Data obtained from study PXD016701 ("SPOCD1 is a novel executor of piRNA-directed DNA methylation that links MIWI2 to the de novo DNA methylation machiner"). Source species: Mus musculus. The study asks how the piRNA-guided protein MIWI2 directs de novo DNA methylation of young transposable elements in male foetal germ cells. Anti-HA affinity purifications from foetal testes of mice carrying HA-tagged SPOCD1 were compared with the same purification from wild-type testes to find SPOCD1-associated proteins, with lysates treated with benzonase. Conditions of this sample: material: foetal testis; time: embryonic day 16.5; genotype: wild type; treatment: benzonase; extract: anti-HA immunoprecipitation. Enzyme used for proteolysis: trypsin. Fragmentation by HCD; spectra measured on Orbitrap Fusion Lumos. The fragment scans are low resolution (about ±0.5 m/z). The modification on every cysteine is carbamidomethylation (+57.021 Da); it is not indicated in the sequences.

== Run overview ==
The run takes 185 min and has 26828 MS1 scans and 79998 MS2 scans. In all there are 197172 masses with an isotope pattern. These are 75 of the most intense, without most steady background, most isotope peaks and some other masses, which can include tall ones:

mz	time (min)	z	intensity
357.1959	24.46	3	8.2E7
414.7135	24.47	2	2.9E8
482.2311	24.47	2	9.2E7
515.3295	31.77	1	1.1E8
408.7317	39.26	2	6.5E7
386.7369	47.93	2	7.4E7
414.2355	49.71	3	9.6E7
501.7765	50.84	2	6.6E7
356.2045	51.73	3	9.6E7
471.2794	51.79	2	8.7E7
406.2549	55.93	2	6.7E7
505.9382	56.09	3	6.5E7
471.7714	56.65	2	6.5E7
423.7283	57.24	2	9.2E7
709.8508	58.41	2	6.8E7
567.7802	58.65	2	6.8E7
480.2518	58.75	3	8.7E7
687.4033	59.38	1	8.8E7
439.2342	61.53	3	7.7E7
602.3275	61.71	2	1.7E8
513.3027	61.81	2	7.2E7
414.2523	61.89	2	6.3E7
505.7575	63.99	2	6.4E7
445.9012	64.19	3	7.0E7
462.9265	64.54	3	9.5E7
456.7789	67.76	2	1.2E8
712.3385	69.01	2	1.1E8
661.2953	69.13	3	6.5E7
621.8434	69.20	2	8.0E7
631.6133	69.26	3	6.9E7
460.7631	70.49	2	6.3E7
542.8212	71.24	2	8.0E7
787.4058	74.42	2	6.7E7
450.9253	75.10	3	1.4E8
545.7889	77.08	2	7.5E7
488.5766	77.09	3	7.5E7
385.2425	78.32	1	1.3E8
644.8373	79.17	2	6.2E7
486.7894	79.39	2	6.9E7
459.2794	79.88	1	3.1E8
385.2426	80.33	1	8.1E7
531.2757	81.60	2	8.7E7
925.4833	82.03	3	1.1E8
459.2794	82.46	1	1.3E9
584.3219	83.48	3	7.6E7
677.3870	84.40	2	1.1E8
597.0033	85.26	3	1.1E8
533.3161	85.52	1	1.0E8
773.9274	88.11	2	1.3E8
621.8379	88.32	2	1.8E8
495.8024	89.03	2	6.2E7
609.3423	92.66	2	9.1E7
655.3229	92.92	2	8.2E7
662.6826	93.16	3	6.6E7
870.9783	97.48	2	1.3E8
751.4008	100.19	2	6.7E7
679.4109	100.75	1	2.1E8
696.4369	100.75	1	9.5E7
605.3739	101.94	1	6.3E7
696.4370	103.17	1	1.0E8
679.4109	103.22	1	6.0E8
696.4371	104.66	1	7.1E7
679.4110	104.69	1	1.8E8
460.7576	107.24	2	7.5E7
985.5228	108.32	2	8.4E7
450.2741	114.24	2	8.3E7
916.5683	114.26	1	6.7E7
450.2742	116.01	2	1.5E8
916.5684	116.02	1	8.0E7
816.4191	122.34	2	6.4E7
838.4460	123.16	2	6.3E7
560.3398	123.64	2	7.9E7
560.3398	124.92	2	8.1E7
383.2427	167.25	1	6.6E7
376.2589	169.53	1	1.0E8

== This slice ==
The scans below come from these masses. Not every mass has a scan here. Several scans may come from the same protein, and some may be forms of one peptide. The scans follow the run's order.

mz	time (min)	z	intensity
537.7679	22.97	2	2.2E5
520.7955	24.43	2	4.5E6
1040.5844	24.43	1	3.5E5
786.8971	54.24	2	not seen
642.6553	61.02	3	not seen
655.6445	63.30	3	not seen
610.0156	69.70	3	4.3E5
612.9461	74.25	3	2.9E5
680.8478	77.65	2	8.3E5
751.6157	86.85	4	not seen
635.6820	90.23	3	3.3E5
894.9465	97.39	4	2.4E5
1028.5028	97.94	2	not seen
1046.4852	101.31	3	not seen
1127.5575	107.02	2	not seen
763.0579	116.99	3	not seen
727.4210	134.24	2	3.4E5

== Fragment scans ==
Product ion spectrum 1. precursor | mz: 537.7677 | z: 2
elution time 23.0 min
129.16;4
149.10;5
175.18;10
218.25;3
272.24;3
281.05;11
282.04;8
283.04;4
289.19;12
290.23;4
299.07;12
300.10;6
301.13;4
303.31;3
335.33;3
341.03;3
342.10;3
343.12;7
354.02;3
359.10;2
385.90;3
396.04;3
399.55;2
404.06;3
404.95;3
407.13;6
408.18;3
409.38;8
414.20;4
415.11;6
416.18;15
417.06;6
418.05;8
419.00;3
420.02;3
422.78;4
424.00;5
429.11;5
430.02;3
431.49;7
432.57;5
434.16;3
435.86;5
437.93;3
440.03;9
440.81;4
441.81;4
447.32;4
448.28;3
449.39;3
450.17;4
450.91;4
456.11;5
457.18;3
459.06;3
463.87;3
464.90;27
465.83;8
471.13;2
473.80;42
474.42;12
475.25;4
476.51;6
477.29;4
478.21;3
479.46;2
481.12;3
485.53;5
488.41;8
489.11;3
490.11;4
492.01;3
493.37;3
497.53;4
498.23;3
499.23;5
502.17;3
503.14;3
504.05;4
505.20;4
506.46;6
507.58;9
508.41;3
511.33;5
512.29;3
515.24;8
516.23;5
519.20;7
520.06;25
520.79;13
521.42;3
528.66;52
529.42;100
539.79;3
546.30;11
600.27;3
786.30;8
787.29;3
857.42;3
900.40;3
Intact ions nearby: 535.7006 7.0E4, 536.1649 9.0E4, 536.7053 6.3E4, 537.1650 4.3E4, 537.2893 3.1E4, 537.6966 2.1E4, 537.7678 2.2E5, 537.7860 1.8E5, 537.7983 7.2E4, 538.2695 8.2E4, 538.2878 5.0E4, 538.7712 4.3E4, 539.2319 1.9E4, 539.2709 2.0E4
Ion assignments:
175.18,y1
289.19,y2
546.30,y4
409.38,y6++
473.80,y7++
414.20,b3
786.30,b6
900.40,b7
464.90,y7-H2O++
511.33,b4-H2O
528.66,precursor-H2O++
787.29,b6 isotope
Peptide candidates:
1. QERDKENR [99%]
Protein: Splicing factor U2AF 65 kDa subunit (U2af2, P26369)

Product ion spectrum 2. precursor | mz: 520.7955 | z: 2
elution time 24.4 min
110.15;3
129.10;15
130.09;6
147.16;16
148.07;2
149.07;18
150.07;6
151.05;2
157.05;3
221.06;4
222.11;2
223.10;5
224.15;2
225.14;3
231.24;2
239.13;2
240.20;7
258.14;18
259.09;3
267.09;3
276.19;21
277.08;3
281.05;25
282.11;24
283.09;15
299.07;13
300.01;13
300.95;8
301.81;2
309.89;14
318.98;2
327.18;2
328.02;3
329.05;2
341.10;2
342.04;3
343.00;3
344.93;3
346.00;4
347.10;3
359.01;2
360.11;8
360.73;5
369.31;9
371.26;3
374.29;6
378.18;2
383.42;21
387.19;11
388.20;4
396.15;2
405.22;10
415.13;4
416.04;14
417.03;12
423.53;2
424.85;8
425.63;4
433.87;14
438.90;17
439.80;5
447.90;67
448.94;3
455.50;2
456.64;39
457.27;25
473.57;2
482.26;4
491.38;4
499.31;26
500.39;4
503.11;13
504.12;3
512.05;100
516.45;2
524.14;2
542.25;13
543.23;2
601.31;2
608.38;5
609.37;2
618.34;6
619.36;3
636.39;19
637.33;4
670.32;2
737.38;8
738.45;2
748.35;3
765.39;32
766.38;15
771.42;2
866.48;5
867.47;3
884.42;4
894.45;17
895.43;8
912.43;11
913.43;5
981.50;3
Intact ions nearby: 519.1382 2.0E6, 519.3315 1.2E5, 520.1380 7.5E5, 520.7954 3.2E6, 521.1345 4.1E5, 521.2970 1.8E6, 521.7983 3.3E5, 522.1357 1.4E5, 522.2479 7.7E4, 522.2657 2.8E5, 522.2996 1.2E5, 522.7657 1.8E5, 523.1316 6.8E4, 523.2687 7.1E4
Ion assignments:
147.16,y1
276.19,y2
405.22,y3
542.25,y4
670.32,y5
771.42,y6
884.42,y7
371.26,b3
499.31,b4
636.39,b5
765.39,b6
383.42,b6++
894.45,b7
447.90,b7++
258.14,y2-H2O
387.19,y3-H2O
433.87,y7-H2O++
482.26,b4-NH3
618.34,b5-H2O
748.35,b6-NH3
608.38,a5
737.38,a6
129.10,a1 or y1-H2O
512.05,precursor-H2O++
110.15,immonium H
500.39,b4 isotope
543.23,y4 isotope
637.33,b5 isotope
766.38,b6 isotope
895.43,b7 isotope
Peptide candidates:
1. RLTKHEEK [99%]
Protein: Large ribosomal subunit protein uL29 (Rpl35, Q6ZWV7)

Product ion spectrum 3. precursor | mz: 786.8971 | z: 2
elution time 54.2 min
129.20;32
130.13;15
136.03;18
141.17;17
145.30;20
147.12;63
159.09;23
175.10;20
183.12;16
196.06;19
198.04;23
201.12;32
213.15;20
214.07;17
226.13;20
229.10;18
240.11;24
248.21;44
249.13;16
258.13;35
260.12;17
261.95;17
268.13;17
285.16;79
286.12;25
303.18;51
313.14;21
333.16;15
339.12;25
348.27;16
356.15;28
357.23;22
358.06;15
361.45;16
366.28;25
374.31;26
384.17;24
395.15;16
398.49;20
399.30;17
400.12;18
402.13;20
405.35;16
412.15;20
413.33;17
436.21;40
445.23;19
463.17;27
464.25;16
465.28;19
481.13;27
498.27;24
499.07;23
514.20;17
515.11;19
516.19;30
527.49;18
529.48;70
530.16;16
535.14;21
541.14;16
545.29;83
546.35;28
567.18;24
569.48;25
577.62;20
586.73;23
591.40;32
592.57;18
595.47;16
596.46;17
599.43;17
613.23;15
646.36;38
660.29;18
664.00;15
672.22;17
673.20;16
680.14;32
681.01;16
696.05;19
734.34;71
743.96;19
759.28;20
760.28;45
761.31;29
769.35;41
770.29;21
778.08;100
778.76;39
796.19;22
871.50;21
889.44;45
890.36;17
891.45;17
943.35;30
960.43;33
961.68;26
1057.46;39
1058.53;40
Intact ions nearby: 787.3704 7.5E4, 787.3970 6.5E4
Ion assignments:
147.12,y1
260.12,y2
545.29,y5
646.36,y6
760.28,y7
889.44,y8
445.23,y8++
960.43,y9
1057.46,y10
529.48,y10++
159.09,b2
303.18,b4
402.13,b5
516.19,b6
613.23,b7
198.04,b3-H2O
285.16,b4-H2O
384.17,b5-H2O
498.27,b6-H2O
778.08,precursor-H2O++
546.35,y5 isotope
761.31,y7 isotope
890.36,y8 isotope
Peptide candidates:
1. ASGSVNPAENTPSTIK [99%]
Protein: Gypsy retrotransposon integrase-like protein 1 (Gin1, Q8K259)

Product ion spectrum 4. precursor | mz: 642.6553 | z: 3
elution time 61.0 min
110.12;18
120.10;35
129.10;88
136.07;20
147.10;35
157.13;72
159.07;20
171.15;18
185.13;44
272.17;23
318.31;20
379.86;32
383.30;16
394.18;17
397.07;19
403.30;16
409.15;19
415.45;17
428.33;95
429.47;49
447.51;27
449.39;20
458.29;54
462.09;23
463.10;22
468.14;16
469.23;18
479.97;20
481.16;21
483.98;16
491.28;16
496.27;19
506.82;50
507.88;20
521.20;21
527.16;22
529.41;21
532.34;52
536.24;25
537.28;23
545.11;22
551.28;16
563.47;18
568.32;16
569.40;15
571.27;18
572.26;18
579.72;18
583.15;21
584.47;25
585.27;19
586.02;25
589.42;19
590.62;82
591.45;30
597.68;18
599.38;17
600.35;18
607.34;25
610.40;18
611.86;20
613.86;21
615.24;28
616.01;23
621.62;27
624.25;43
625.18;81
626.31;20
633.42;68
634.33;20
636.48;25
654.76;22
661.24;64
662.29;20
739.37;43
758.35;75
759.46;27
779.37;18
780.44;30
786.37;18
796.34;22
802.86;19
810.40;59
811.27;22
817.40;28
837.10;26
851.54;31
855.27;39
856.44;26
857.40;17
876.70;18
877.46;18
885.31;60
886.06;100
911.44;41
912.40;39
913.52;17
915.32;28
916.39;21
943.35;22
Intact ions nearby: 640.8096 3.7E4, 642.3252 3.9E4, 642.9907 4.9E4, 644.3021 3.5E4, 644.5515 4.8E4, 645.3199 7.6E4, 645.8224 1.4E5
Ion assignments:
661.24,y5
758.35,y6
379.86,y6++
855.27,y7
428.33,y7++
654.76,y12++
837.10,y15++
885.31,y16++
590.62,y16+++
943.35,b9
536.24,b11++
633.42,b13++
129.10,a2
157.13,b2 or y1-H2O
110.12,immonium H
120.10,immonium F
662.29,y5 isotope
759.46,y6 isotope
856.44,y7 isotope
Peptide candidates:
1. GVPNHIHMGAGPPPQFNR [99%]
Protein: Protein CASC3 (Casc3, Q8K3W3)

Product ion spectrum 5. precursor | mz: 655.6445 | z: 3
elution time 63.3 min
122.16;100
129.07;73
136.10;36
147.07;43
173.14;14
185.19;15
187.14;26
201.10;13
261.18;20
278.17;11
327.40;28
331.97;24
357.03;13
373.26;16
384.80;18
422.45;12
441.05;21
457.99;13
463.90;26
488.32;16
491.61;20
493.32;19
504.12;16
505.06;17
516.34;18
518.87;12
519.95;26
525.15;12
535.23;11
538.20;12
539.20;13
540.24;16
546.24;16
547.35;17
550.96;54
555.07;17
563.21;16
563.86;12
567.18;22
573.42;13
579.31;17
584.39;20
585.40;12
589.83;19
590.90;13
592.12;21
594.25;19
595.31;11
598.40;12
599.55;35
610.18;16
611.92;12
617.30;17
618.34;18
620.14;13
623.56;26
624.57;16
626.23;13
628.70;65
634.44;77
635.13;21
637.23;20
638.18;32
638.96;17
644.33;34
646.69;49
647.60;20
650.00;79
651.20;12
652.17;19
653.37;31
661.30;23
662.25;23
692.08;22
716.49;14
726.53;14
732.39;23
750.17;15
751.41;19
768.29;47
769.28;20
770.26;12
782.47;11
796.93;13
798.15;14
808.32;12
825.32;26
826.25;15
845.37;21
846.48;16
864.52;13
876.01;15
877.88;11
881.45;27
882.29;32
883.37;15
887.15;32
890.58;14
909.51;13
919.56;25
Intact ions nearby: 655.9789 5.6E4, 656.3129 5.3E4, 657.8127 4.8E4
Ion assignments:
147.07,y1
493.32,y3
653.37,y4
768.29,y5
881.45,y6
782.47,y12++
890.58,y14++
662.25,b6
825.32,b7
463.90,b8++
599.55,b11++
129.07,y1-H2O
808.32,b7-NH3
650.00,precursor-H2O+++
136.10,immonium Y
769.28,y5 isotope
826.25,b7 isotope
Peptide candidates:
1. KGTDIM[Oxidation]YTGTLDCW[Trp->Kynurenin]RK [75%]
Protein: ADP/ATP translocase 2 (Slc25a5, P51881), if the peptide is right

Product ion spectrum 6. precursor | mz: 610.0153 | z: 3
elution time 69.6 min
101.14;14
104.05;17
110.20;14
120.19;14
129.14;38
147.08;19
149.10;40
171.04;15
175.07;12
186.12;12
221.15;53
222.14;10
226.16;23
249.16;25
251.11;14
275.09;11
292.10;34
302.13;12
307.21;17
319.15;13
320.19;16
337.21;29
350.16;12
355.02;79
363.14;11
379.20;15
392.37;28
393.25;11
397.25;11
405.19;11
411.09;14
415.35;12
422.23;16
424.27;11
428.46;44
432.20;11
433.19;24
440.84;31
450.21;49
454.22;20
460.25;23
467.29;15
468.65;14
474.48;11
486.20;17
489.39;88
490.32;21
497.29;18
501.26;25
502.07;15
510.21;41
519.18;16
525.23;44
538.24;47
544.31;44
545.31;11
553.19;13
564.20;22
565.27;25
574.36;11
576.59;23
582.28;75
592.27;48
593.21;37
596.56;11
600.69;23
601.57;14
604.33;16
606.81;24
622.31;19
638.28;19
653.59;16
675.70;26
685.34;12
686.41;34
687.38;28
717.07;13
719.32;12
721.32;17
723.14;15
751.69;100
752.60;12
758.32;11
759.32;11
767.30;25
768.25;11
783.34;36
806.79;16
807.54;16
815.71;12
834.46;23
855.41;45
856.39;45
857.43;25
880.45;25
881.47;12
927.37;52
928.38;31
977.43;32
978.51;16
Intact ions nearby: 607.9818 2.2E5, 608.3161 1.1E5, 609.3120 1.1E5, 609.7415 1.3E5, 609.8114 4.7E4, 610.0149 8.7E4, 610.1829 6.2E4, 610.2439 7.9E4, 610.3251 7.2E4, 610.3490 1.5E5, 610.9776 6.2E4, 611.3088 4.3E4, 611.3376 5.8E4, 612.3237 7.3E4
Ion assignments:
175.07,y1
460.25,y4
686.41,y6
783.34,y7
880.45,y8
440.84,y8++
977.43,y9
489.39,y9++
553.19,y10++
653.59,y12++
751.69,y14++
815.71,y15++
424.27,b4
592.27,b6-H2O
171.04,a2
881.47,y8 isotope
978.51,y9 isotope
Peptide candidates:
1. TPQPVSIKPPPPEVVSR [99%]
Protein: Protein CASC3 (Casc3, Q8K3W3)

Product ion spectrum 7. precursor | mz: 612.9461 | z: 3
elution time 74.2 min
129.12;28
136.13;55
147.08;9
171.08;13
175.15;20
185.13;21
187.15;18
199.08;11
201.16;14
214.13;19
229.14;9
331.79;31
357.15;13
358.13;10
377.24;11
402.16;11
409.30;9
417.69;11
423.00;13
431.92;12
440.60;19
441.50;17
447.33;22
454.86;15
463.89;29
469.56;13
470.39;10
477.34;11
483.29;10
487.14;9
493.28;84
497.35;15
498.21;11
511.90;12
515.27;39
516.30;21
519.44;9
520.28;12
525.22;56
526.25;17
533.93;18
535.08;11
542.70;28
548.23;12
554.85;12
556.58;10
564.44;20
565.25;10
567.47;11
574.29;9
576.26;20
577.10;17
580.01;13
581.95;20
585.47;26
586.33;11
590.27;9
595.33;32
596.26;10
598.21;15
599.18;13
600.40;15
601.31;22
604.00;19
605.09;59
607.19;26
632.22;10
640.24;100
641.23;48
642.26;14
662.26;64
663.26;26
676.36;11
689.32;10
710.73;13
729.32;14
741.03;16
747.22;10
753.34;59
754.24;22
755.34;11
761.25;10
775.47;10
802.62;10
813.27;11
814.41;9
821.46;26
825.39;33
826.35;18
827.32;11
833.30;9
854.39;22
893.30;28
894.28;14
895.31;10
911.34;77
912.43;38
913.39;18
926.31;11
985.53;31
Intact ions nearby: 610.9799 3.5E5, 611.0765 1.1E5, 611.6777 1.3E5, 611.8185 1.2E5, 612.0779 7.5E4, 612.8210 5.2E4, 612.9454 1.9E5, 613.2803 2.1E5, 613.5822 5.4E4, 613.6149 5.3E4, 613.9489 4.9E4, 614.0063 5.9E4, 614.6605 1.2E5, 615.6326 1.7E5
Ion assignments:
175.15,y1
525.22,y3
640.24,y4
753.34,y5
854.39,y6
911.34,y7
402.16,b4
515.27,b5
662.26,b6
331.79,b6++
825.39,b7
463.89,b8++
542.70,b10++
136.13,immonium Y
526.25,y3 isotope
641.23,y4 isotope
663.26,b6 isotope
754.24,y5 isotope
912.43,y7 isotope
Peptide candidates:
1. KGTDIM[Oxidation]YTGTLDCW[Trp->Kynurenin]R [90%]
Protein: ADP/ATP translocase 2 (Slc25a5, P51881)

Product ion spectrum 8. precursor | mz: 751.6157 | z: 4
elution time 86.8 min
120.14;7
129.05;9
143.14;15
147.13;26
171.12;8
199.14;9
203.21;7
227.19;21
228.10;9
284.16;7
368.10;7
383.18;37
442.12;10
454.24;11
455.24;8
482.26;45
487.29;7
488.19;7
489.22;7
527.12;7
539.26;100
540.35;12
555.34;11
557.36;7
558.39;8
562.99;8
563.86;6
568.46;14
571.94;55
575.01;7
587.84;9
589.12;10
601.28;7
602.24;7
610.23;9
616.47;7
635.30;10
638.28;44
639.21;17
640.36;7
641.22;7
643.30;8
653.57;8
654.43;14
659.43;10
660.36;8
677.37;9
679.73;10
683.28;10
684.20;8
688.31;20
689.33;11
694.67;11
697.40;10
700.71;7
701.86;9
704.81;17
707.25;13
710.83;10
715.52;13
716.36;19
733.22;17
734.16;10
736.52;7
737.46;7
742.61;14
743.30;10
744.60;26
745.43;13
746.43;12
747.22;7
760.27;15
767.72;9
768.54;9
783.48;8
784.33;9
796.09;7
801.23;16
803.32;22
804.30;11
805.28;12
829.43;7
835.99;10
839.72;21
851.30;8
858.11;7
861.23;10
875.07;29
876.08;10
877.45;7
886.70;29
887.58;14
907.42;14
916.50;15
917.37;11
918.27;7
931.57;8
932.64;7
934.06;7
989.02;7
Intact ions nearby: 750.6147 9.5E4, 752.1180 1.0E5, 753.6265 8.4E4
Ion assignments:
601.28,y5
688.31,y6
803.32,y7
916.50,y8
571.94,y10++
760.27,b7
907.42,b8
454.24,b8++
654.43,b12++
875.07,b17++
931.57,b18++
120.14,immonium F
804.30,y7 isotope
917.37,y8 isotope
Peptide candidates:
1. SYVHSDAFADDVGKGQAIPELDSNLQAR [99%]
Protein: HAUS augmin-like complex, subunit 6 (Haus6, Q6NV99)

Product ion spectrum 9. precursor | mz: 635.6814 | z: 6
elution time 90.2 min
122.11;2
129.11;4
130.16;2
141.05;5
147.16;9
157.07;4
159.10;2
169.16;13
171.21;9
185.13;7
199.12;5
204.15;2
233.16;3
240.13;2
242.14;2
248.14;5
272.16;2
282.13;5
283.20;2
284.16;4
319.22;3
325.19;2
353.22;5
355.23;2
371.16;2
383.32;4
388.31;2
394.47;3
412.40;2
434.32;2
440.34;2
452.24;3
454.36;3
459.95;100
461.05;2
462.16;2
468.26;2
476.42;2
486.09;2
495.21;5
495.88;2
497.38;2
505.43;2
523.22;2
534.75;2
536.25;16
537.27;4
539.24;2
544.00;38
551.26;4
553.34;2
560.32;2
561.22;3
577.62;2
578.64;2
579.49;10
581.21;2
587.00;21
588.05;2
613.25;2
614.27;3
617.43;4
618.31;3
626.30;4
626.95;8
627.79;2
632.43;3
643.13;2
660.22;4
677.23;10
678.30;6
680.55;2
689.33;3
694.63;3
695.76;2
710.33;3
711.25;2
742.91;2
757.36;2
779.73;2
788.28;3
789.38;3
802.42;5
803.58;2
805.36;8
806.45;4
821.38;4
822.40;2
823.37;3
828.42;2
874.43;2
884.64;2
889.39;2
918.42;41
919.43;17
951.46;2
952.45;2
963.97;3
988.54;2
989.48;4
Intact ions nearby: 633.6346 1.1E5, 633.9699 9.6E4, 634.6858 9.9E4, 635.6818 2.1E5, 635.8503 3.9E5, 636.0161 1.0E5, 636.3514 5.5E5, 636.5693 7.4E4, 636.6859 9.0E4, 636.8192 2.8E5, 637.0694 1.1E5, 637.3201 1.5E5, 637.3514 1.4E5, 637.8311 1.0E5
Ion assignments: no ion series assigned
Peptide candidates: unknown

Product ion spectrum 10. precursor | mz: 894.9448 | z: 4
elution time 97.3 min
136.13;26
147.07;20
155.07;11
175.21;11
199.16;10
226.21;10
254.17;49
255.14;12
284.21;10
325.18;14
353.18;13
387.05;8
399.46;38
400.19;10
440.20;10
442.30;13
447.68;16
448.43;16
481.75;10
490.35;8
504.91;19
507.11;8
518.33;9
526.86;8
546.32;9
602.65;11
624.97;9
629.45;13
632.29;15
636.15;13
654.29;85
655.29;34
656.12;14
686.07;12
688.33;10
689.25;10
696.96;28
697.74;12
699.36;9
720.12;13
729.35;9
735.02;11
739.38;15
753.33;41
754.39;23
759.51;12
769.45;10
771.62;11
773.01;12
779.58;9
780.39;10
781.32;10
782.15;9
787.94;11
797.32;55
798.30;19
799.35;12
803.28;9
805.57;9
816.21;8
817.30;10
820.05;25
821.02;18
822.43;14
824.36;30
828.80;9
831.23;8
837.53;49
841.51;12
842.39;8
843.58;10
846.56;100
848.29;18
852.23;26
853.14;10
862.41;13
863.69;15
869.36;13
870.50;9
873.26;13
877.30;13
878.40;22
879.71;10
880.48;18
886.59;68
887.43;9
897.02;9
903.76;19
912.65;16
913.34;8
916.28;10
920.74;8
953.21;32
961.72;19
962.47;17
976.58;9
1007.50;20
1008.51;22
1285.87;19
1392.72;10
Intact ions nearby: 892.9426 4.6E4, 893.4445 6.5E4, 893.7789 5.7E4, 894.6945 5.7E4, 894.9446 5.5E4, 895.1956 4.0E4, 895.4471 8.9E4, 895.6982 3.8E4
Ion assignments:
147.07,y1
284.21,y2
442.30,y4
654.29,y6
753.33,y7
1392.72,y14
696.96,y14++
254.17,b2
797.32,b6
399.46,b6++
447.68,b7++
1007.50,b8
820.05,b14++
226.21,a2
877.30,y17++ or b7-NH3
136.13,immonium Y
655.29,y6 isotope
754.39,y7 isotope
798.30,b6 isotope
Peptide candidates:
1. RPHDYQPLPGM[Oxidation]SENPSVYVPGVVSTVVPDSAHK with an M+1 precursor [60%]
2. RPHDYQ[Deamidated]PLPGM[Oxidation]SENPSVYVPGVVSTVVPDSAHK [10%]
3. R[Deamidated]PHDYQPLPGM[Oxidation]SENPSVYVPGVVSTVVPDSAHK [5%]
Protein: Splicing factor U2AF 65 kDa subunit (U2af2, P26369), if the peptide is right

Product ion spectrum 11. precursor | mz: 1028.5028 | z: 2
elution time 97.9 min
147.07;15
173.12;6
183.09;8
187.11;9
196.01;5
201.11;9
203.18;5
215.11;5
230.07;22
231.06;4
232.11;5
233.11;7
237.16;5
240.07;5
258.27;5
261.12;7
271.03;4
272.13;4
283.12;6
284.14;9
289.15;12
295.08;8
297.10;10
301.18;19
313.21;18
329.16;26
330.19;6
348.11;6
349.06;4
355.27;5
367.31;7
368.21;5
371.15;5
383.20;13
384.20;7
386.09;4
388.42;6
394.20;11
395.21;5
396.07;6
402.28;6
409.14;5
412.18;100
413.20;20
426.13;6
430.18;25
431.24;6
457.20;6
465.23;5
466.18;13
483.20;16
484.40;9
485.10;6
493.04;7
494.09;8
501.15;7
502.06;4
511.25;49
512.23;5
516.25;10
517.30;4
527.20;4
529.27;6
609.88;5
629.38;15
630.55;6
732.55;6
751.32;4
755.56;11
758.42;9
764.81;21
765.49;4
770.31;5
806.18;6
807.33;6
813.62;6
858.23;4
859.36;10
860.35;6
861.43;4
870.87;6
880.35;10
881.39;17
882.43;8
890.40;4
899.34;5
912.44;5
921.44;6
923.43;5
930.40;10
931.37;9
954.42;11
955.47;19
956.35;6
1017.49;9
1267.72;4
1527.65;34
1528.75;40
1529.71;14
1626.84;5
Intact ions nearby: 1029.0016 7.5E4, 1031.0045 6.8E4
Ion assignments:
232.11,y2
289.15,y3
516.25,y5
629.38,y6
758.42,y7
859.36,y8
930.40,y9
1017.49,y10
1267.72,y12
1527.65,y14
1626.84,y15
173.12,b2
230.07,b3
329.16,b4
430.18,b5
529.27,b6
215.11,y2-NH3
272.13,y3-NH3
371.15,y4-NH3
912.44,y9-H2O
755.56,y14-H2O++
412.18,b5-H2O
511.25,b6-H2O
301.18,a4
402.28,a5
413.20,b5-H2O isotope
431.24,b5 isotope
517.30,y5 isotope
630.55,y6 isotope
860.35,y8 isotope
Peptide candidates:
1. DGGVTVPYSYSATELQVGGR [99%]
Protein: Netrin-3 (Ntn3, Q9R1A3)

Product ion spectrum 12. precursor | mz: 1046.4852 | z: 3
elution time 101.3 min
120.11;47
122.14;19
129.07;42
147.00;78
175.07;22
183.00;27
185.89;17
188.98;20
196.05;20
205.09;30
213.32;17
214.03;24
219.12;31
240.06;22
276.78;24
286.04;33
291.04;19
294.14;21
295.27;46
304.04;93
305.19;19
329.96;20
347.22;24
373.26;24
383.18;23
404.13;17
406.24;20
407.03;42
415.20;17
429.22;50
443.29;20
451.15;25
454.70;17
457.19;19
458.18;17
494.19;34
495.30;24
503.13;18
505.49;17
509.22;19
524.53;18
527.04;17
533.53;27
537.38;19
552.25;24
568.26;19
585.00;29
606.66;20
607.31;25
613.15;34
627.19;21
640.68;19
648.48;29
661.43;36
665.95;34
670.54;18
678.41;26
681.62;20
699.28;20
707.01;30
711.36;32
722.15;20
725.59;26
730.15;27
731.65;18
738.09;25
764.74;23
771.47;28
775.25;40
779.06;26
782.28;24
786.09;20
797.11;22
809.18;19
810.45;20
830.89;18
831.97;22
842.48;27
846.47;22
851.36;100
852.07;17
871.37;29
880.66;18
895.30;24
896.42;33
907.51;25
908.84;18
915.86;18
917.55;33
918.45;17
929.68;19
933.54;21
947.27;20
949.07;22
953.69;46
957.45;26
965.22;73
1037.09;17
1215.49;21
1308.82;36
Ion assignments:
175.07,y1
304.04,y2
851.36,y8
711.36,y14++
953.69,y19++
373.26,b4
907.51,b18++
Peptide candidates:
1. GITTMIEGELGEVEAEGPSVTEGASSQSSER [70%]
2. GVFM[Oxidation]AGEEDGSLPQDHSSESPQLDTVLFK with an M+1 precursor [5%]
Another sequence also explains some of the peaks.
Protein: Protein MON2 homolog (Mon2, Q80TL7), if the peptide is right

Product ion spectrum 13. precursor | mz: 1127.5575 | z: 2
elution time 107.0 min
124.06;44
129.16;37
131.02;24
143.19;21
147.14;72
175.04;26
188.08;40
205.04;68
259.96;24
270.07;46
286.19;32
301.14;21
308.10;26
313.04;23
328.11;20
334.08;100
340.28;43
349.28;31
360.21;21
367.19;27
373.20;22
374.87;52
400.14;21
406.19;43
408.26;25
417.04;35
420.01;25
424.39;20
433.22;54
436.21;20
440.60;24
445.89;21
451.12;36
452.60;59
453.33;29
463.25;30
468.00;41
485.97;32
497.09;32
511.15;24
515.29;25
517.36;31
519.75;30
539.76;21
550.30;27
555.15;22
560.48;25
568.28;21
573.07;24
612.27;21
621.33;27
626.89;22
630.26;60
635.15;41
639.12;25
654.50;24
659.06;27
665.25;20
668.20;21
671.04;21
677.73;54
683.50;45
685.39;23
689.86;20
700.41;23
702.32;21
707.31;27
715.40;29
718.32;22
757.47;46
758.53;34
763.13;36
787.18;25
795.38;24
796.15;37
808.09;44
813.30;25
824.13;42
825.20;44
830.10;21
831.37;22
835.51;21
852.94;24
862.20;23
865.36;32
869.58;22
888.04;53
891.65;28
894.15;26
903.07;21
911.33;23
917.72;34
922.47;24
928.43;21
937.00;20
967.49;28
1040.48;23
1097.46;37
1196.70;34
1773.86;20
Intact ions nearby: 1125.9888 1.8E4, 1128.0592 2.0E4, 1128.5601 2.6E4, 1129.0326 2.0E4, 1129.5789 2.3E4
Ion assignments:
147.14,y1
373.20,y3
517.36,y5
630.26,y6
1097.46,y11
1196.70,y12
795.38,y15++
1773.86,y17
205.04,b2
334.08,b3
665.25,b6
129.16,y1-H2O
654.50,y13-H2O++
830.10,y16-H2O++
911.33,b8-H2O
550.30,a5
1040.48,b9-H2O or y10
Peptide candidates:
1. GM[Oxidation]EFPSTYEVGPGQQLGSILK [99%]
Protein: Malonyl-CoA-acyl carrier protein transacylase, mitochondrial (Mcat, Q8R3F5)

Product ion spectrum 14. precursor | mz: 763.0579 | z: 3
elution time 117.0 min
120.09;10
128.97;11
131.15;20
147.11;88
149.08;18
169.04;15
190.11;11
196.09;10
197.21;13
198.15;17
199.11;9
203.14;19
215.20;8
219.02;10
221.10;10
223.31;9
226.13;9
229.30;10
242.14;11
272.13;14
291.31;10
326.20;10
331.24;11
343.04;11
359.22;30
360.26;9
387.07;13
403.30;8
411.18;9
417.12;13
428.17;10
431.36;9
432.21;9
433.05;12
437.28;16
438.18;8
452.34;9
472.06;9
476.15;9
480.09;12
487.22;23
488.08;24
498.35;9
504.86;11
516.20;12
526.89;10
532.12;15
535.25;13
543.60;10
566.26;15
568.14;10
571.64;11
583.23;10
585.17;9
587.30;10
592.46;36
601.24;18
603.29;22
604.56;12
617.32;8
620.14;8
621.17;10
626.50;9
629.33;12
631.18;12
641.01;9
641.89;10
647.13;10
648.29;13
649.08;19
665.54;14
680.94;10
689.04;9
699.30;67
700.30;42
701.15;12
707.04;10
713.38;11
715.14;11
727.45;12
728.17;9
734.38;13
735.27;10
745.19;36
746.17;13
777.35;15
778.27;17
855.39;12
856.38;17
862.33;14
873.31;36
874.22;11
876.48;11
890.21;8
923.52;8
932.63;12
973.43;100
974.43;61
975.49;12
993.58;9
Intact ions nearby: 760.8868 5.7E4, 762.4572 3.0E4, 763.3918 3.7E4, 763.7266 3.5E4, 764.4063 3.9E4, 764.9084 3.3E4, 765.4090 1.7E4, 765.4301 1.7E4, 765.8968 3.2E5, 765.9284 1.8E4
Ion assignments:
535.25,y4
648.29,y5
777.35,y6
876.48,y7
973.43,y8
587.30,y10++
242.14,b2
873.31,b8
601.24,b11++
592.46,b11-H2O++
874.22,b8 isotope
974.43,y8 isotope
Peptide candidates:
1. QLDVSSNELQSLPVELCSLR [90%]
Protein: Leucine-rich repeat and calponin homology domain-containing protein 4 (Lrch4, Q921G6)

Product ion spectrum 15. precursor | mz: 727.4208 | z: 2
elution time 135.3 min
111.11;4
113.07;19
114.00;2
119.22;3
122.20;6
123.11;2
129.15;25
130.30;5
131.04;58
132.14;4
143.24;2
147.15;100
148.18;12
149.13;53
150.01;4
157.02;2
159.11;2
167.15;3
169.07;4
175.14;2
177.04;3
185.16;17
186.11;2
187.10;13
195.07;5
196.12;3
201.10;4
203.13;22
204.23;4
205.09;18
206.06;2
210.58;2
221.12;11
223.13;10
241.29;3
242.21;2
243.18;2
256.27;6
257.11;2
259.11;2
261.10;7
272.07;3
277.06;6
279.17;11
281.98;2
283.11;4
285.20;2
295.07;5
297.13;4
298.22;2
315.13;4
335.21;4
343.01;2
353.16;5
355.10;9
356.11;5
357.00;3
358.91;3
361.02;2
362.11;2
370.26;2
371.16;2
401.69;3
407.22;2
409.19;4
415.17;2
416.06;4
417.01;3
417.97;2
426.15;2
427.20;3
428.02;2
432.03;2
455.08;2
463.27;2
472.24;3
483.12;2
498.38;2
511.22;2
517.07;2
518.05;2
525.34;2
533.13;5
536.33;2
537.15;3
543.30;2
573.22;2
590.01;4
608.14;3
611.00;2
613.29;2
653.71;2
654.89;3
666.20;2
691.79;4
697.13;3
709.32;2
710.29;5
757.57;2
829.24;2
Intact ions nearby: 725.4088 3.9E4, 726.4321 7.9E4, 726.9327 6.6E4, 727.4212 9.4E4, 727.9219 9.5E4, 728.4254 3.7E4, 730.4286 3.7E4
Ion assignments: no ion series assigned
Peptide candidates: no peptide assigned

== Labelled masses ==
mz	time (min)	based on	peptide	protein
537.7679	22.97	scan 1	QERDKENR	U2af2
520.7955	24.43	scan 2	RLTKHEEK	Rpl35
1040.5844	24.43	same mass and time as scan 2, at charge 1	RLTKHEEK	Rpl35
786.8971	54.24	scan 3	ASGSVNPAENTPSTIK	Gin1
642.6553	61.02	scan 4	GVPNHIHMGAGPPPQFNR	Casc3
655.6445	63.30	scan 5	KGTDIM[Oxidation]YTGTLDCW[Trp->Kynurenin]RK (uncertain)	Slc25a5, if the peptide is right
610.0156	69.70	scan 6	TPQPVSIKPPPPEVVSR	Casc3
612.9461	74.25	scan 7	KGTDIM[Oxidation]YTGTLDCW[Trp->Kynurenin]R	Slc25a5
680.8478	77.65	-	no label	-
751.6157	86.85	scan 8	SYVHSDAFADDVGKGQAIPELDSNLQAR	Haus6
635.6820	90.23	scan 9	no label	-
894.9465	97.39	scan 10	RPHDYQPLPGM[Oxidation]SENPSVYVPGVVSTVVPDSAHK with an M+1 precursor (uncertain)	U2af2, if the peptide is right
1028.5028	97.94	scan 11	DGGVTVPYSYSATELQVGGR	Ntn3
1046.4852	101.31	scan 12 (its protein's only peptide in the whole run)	GITTMIEGELGEVEAEGPSVTEGASSQSSER (uncertain)	Mon2, if the peptide is right (rests on one peptide)
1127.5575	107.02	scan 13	GM[Oxidation]EFPSTYEVGPGQQLGSILK	Mcat
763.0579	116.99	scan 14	QLDVSSNELQSLPVELCSLR	Lrch4
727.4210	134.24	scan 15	no label	-

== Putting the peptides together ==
- Scans 4 and 6: 2 peptides of Protein CASC3 (Casc3, Q8K3W3). These scans cover residues 486-503 and 679-695 of its 698 residues.